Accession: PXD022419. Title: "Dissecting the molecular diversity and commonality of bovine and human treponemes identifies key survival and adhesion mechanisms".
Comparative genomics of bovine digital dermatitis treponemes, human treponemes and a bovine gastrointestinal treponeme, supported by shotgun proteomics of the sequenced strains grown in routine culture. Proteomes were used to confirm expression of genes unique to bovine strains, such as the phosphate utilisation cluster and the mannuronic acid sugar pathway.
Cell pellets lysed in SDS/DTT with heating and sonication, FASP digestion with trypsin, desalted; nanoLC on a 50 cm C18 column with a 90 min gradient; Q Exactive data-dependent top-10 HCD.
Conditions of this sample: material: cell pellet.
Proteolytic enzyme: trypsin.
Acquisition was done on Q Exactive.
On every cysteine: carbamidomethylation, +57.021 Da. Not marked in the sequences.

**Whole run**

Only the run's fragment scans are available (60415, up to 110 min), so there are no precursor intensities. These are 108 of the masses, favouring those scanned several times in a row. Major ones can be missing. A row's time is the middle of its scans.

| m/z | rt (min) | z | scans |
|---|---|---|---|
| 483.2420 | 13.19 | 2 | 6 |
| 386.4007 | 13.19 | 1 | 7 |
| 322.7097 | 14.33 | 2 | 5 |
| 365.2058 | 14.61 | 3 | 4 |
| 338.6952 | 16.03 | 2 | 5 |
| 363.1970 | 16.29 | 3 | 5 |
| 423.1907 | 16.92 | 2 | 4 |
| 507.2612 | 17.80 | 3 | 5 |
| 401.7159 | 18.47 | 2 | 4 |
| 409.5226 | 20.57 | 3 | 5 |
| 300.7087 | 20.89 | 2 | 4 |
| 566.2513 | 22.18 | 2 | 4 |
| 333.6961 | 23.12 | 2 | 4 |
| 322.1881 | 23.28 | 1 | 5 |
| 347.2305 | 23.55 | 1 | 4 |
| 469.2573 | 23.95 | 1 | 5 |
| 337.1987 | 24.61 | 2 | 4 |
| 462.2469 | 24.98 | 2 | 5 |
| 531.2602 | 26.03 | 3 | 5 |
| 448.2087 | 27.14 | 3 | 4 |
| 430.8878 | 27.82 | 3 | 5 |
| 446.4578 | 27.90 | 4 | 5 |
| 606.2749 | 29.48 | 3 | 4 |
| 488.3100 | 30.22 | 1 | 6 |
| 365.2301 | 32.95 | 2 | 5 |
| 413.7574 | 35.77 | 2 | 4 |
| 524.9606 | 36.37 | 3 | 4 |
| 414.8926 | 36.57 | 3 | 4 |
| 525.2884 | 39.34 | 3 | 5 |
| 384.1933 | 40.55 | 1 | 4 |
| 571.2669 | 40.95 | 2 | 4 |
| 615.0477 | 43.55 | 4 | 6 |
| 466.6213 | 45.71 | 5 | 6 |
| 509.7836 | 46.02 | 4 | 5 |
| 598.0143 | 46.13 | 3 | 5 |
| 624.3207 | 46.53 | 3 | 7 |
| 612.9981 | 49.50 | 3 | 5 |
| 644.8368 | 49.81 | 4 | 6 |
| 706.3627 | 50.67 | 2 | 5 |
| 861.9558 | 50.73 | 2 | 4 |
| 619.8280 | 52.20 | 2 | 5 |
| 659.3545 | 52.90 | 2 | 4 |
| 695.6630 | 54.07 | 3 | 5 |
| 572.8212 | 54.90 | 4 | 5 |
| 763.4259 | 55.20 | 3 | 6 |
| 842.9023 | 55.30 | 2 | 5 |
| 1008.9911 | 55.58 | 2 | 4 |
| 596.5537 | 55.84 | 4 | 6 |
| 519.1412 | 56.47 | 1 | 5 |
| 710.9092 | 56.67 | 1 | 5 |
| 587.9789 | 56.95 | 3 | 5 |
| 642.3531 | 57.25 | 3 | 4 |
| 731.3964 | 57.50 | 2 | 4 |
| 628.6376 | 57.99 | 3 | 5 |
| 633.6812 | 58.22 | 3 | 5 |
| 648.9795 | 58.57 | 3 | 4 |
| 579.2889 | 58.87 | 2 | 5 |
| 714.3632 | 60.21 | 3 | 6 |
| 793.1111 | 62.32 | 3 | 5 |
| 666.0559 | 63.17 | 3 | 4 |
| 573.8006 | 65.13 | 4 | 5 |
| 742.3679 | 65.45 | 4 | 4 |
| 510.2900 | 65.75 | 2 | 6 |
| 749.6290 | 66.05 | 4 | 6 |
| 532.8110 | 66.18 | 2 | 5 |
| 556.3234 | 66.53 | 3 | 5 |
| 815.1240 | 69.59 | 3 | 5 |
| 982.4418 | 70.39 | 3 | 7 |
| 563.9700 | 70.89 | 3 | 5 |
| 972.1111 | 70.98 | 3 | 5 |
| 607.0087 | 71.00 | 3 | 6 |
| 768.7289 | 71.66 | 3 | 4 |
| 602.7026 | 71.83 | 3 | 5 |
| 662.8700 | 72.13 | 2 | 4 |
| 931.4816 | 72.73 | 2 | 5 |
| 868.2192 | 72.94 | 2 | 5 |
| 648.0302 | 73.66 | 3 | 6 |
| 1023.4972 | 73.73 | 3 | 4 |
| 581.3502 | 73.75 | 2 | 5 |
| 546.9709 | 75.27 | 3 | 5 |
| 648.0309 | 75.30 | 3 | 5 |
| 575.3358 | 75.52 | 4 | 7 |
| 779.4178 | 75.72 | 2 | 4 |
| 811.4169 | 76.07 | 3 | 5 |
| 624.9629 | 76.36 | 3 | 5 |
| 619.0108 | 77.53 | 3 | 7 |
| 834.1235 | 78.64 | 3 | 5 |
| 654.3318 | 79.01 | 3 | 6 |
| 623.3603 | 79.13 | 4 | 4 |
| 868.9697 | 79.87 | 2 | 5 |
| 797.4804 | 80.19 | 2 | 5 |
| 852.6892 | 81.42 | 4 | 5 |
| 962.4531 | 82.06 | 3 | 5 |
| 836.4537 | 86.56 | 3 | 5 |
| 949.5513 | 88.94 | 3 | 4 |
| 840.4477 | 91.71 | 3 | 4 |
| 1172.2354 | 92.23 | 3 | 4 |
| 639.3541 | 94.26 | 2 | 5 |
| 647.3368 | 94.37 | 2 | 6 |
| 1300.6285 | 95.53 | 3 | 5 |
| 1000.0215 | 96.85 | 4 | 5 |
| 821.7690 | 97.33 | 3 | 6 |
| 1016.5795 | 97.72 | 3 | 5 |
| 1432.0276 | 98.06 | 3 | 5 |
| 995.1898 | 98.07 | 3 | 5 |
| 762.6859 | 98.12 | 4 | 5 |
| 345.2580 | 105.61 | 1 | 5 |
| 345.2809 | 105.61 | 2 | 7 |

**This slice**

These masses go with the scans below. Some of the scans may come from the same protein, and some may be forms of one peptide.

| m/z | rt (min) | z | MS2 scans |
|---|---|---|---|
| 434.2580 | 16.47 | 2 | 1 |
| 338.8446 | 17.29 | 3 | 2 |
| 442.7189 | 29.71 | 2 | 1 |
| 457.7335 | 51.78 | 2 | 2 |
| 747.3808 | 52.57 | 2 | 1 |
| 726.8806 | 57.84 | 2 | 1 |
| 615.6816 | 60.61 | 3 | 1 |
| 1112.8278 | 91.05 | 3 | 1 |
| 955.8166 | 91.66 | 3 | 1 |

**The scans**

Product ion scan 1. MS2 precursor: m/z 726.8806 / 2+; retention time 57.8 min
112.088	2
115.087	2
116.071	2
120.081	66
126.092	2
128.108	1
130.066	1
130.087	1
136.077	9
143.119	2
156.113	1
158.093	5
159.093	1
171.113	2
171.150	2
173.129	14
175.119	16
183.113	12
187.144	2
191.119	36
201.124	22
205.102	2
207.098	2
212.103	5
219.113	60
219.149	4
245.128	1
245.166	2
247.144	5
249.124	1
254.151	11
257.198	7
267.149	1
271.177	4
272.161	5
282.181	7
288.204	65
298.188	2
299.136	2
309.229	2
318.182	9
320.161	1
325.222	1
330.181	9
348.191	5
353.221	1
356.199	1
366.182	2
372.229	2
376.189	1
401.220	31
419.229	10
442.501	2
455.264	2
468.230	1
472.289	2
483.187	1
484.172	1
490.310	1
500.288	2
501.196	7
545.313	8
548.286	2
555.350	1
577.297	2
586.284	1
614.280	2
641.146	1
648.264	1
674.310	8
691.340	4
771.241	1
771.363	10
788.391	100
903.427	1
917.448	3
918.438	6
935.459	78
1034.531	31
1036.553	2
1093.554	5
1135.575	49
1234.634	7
Fragment assignments: 175.119 -> y1 +R, 288.204 -> y2 +L, 577.297 -> y5 +SSD, 691.340 -> y6 +N, 788.391 -> y7 +P, 935.459 -> y8 +F, 468.230 -> y8++, 1034.531 -> y9 +V, 1135.575 -> y10 +T, 1234.634 -> y11 +V, 219.113 -> b2 +FA, 318.182 -> b3 +V, 419.229 -> b4 +T, 158.093 -> y1-NH3, 271.177 -> y2-NH3, 674.310 -> y6-NH3, 771.363 -> y7-NH3, 917.448 -> y8-H2O, 918.438 -> y8-NH3, 401.220 -> b4-H2O, 500.288 -> b5-H2O, 191.119 -> a2, 143.119 -> internal AV-CO, 171.113 -> internal AV, 173.129 -> internal VT-CO, 183.113 -> internal VT-H2O, 201.124 -> internal VT, 212.103 -> internal PN, 219.149 -> internal VF-CO, 245.128 -> internal FP, 247.144 -> internal VF, 254.151 -> internal AVT-H2O, 272.161 -> internal AVT, 299.136 -> internal PNS, 330.181 -> internal TVF-H2O, 348.191 -> internal TVF, 501.196 -> internal PNSSD, 614.280 -> internal PNSSDL, 112.088 -> immonium R-NH3, 120.081 -> immonium F
Suggested sequence: FAVTVFPNSSDLR
Confidence in the match: secure
Protein: Uncharacterized protein (FUT82_11610, A0A0B7GYN6, Treponema phagedenis)

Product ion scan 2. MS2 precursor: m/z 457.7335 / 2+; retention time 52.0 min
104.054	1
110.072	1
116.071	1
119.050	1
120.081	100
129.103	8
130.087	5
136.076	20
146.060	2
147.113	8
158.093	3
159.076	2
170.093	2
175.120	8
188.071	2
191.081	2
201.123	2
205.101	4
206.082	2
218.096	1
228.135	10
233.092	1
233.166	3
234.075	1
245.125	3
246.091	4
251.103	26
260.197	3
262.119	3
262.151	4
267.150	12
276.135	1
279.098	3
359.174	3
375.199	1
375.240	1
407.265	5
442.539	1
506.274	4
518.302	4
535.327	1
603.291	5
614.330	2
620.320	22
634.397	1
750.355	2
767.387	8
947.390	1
Fragment assignments: 175.120 -> y1 +R, 262.151 -> y2 +S, 375.240 -> y3 +L, 506.274 -> y4 +M, 620.320 -> y5 +N, 767.387 -> y6 +F, 158.093 -> y1-NH3, 245.125 -> y2-NH3, 603.291 -> y5-NH3, 750.355 -> y6-NH3, 267.150 -> a2, 201.123 -> internal LS, 218.096 -> internal NM-CO, 246.091 -> internal NM, 262.119 -> internal FN, 359.174 -> internal NML, 104.054 -> immonium M, 120.081 -> immonium F
Suggested sequence: FFNMLSR
Confidence in the match: secure
Protein: Uncharacterized protein (FUT82_10520, A0A0B7GZN1, Treponema phagedenis)

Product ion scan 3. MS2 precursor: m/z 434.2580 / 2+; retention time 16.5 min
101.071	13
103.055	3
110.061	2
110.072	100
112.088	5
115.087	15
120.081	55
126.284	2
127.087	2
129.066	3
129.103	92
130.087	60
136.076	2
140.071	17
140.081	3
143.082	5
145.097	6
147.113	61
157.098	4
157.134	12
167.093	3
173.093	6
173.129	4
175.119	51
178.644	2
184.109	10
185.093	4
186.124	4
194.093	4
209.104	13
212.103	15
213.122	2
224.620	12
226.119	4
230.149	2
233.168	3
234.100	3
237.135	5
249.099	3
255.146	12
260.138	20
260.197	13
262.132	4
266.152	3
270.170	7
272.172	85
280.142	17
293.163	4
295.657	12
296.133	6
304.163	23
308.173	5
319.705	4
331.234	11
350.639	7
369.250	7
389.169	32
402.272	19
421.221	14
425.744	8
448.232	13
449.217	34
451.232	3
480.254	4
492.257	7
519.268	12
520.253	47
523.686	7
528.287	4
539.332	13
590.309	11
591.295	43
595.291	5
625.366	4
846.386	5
Fragment assignments: 147.113 -> y1 +K, 260.197 -> y2 +L, 331.234 -> y3 +A, 402.272 -> y4 +A, 539.332 -> y5 +H, 270.170 -> y5++, 319.705 -> y6++ +V, 129.103 -> y1-H2O, 130.087 -> y1-NH3, 212.103 -> b2-H2O, 448.232 -> b4-H2O, 449.217 -> b4-NH3, 224.620 -> b4-H2O++, 519.268 -> b5-H2O, 520.253 -> b5-NH3, 260.138 -> b5-H2O++, 590.309 -> b6-H2O, 591.295 -> b6-NH3, 295.657 -> b6-H2O++, 101.071 -> a1, 425.744 -> prec-NH3++, 115.087 -> internal AA-CO, 143.082 -> internal AA, 209.104 -> internal HA, 237.135 -> internal VH, 280.142 -> internal HAA, 308.173 -> internal VHA, 110.072 -> immonium H
Suggested sequence: QTVHAALK
Confidence in the match: secure
Protein: Phosphoenolpyruvate-protein phosphotransferase (ptsI, A0A0B7GSZ7, Treponema phagedenis)

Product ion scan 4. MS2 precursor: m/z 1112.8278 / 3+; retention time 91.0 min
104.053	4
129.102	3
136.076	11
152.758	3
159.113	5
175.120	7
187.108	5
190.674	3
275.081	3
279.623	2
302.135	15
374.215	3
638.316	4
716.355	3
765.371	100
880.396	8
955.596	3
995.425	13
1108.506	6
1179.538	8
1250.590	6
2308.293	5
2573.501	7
Fragment assignments: 175.120 -> y1 +R, 374.215 -> y3 +QA, 765.371 -> y6 +PYM, 880.396 -> y7 +D, 995.425 -> y8 +D, 1108.506 -> y9 +L, 1179.538 -> y10 +A, 1250.590 -> y11 +A, 187.108 -> b2 +SV, 302.135 -> b3 +D, 159.113 -> a2, 275.081 -> internal CN, 104.053 -> immonium M, 136.076 -> immonium Y
Suggested sequence: SVDLSTALMDVCNEYAADMAALDDPYMQAR
Confidence in the match: probable
Protein: Phosphoenolpyruvate-protein phosphotransferase (ptsI, A0A0B7GSZ7, Treponema phagedenis)

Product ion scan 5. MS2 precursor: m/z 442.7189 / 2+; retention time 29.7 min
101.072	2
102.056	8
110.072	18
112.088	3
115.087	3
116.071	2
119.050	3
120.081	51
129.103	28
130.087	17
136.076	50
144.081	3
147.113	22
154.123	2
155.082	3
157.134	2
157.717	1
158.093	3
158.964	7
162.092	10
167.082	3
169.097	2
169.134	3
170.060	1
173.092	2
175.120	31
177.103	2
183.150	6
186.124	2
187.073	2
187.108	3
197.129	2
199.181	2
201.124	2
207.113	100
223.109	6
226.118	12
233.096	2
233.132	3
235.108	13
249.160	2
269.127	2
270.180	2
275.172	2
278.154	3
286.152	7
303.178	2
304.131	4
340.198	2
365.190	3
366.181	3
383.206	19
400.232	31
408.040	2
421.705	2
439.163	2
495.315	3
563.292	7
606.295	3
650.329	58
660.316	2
Fragment assignments: 175.120 -> y1 +R, 303.178 -> y2 +Q, 400.232 -> y3 +P, 563.292 -> y4 +Y, 650.329 -> y5 +S, 235.108 -> b2 +SF, 158.093 -> y1-NH3, 286.152 -> y2-NH3, 383.206 -> y3-NH3, 304.131 -> b3-H2O, 207.113 -> a2, 226.118 -> internal PQ, 101.072 -> immonium Q, 112.088 -> immonium R-NH3, 120.081 -> immonium F, 136.076 -> immonium Y
Suggested sequence: SFSYPQR
Confidence in the match: secure
Protein: Lipoprotein signal peptidase (lspA, A0AAE6IWE1, Treponema phagedenis)

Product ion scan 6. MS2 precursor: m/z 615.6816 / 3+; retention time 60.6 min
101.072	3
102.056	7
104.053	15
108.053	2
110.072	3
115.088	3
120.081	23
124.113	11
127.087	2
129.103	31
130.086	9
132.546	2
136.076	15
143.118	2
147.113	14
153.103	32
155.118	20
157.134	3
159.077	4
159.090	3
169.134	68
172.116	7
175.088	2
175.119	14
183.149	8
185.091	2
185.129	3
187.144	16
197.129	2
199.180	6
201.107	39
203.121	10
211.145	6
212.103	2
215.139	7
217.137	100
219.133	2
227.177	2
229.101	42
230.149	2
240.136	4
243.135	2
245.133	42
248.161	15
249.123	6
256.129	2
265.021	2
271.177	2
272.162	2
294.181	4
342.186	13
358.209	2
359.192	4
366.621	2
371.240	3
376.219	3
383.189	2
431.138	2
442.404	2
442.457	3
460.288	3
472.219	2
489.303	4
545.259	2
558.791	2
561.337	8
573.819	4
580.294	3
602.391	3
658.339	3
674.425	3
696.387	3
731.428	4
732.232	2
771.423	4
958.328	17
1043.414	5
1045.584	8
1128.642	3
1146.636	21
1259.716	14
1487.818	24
Fragment assignments: 147.113 -> y1 +K, 248.161 -> y2 +T, 376.219 -> y3 +Q, 489.303 -> y4 +L, 602.391 -> y5 +L, 731.428 -> y6 +E, 1045.584 -> y9 +GEK, 1146.636 -> y10 +T, 573.819 -> y10++, 1259.716 -> y11 +I, 1487.818 -> y13 +PM, 245.133 -> b2 +IM, 358.209 -> b3 +I, 129.103 -> y1-H2O, 130.086 -> y1-NH3, 230.149 -> y2-H2O, 359.192 -> y3-NH3, 1128.642 -> y10-H2O, 217.137 -> a2, 272.162 -> internal ITG, 342.186 -> internal MIP, 101.072 -> immonium Q, 102.056 -> immonium E, 104.053 -> immonium M
Suggested sequence: IMIPMITGEKELLQTK
Confidence in the match: secure
Protein: Phosphoenolpyruvate-protein phosphotransferase (ptsI, A0A0B7GSZ7, Treponema phagedenis)

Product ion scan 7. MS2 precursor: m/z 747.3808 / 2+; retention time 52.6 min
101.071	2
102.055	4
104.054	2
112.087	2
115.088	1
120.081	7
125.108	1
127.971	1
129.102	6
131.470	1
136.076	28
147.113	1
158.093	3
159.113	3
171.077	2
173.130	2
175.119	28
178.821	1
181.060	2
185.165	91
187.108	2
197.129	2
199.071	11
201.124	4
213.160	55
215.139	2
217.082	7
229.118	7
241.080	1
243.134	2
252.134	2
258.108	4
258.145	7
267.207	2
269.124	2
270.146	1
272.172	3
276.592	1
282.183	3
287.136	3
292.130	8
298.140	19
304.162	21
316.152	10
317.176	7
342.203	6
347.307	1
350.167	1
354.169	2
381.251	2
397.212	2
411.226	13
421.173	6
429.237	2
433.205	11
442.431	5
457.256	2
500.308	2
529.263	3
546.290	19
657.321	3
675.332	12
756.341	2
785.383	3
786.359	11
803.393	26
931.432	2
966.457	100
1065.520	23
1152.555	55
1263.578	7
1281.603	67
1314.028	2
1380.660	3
Fragment assignments: 175.119 -> y1 +R, 304.162 -> y2 +E, 433.205 -> y3 +E, 546.290 -> y4 +L, 675.332 -> y5 +E, 803.393 -> y6 +Q, 966.457 -> y7 +Y, 1065.520 -> y8 +V, 1152.555 -> y9 +S, 1281.603 -> y10 +E, 1380.660 -> y11 +V, 213.160 -> b2 +LV, 342.203 -> b3 +E, 429.237 -> b4 +S, 158.093 -> y1-NH3, 287.136 -> y2-NH3, 529.263 -> y4-NH3, 657.321 -> y5-H2O, 785.383 -> y6-H2O, 786.359 -> y6-NH3, 1263.578 -> y10-H2O, 411.226 -> b4-H2O, 185.165 -> a2, 159.113 -> internal SV-CO, 187.108 -> internal SV, 199.071 -> internal ES-H2O, 201.124 -> internal VE-CO, 215.139 -> internal EL-CO, 217.082 -> internal ES, 229.118 -> internal VE, 243.134 -> internal EL, 258.108 -> internal QE, 292.130 -> internal YQ, 298.140 -> internal VES-H2O, 316.152 -> internal VES, 421.173 -> internal YQE, 101.071 -> immonium Q, 102.055 -> immonium E, 112.087 -> immonium R-NH3, 136.076 -> immonium Y
Suggested sequence: LVESVYQELEER
Confidence in the match: secure
Protein: Phosphoenolpyruvate-protein phosphotransferase (ptsI, A0A0B7GSZ7, Treponema phagedenis)

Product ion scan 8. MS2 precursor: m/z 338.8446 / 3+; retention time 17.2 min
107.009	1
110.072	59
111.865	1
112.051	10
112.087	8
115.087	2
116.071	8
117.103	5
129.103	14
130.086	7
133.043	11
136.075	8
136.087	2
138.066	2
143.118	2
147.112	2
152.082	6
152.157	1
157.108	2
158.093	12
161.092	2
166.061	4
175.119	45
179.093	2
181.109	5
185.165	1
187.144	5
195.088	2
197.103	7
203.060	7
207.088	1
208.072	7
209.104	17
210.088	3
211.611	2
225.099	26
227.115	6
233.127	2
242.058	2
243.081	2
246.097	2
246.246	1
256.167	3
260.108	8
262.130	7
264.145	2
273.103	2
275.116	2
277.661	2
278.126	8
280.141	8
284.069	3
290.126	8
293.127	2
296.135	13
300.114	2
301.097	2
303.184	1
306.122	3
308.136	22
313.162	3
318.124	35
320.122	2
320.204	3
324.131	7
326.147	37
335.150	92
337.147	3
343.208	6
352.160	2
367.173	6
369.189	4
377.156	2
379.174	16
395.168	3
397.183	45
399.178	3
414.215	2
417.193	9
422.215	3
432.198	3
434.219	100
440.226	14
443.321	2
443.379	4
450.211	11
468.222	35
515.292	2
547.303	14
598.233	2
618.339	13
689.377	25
Fragment assignments: 175.119 -> y1 +R, 335.150 -> y2 +C, 434.219 -> y3 +V, 547.303 -> y4 +I, 618.339 -> y5 +A, 689.377 -> y6 +A, 326.147 -> b3 +TSH, 397.183 -> b4 +A, 468.222 -> b5 +A, 157.108 -> y1-H2O, 158.093 -> y1-NH3, 318.124 -> y2-NH3, 417.193 -> y3-NH3, 308.136 -> b3-H2O, 379.174 -> b4-H2O, 450.211 -> b5-H2O, 161.092 -> a2, 369.189 -> a4, 440.226 -> a5, 181.109 -> internal HA-CO, 197.103 -> internal SH-CO, 207.088 -> internal SH-H2O, 209.104 -> internal HA, 225.099 -> internal SH, 256.167 -> internal AAI, 260.108 -> internal VC, 278.126 -> internal SHA-H2O, 280.141 -> internal HAA, 296.135 -> internal SHA, 367.173 -> internal SHAA, 110.072 -> immonium H, 112.087 -> immonium R-NH3, 133.043 -> immonium C(cam)
Suggested sequence: TSHAAIVCR
Confidence in the match: secure
Protein: Phosphoenolpyruvate-protein phosphotransferase (ptsI, A0A0B7GSZ7, Treponema phagedenis)

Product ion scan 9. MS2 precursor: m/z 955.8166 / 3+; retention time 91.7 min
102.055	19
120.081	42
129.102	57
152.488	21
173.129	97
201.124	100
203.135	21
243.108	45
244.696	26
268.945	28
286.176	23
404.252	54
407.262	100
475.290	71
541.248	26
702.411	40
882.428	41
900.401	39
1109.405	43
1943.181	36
Fragment assignments: no assignments
Suggested sequence: not identified

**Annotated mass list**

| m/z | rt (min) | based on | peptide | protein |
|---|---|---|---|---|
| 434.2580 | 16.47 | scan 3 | QTVHAALK | ptsI |
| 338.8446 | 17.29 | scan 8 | TSHAAIVCR | ptsI |
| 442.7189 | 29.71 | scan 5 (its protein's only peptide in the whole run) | SFSYPQR | lspA (rests on one peptide) |
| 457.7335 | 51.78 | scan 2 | FFNMLSR | Uncharacterized protein (A0A0B7GZN1) |
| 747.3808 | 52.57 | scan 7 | LVESVYQELEER | ptsI |
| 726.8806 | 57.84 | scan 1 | FAVTVFPNSSDLR | Uncharacterized protein (A0A0B7GYN6) |
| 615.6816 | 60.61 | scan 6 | IMIPMITGEKELLQTK | ptsI |
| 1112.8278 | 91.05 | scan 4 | SVDLSTALMDVCNEYAADMAALDDPYMQAR | ptsI |
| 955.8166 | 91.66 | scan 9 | not assigned | - |

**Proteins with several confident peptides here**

- Scans 3, 4, 6, 7 and 8: 5 peptides of Phosphoenolpyruvate-protein phosphotransferase (ptsI, A0A0B7GSZ7, Treponema phagedenis). These scans cover residues 99-128, 188-196, 390-405, 407-418 and 489-496 of its 544 residues.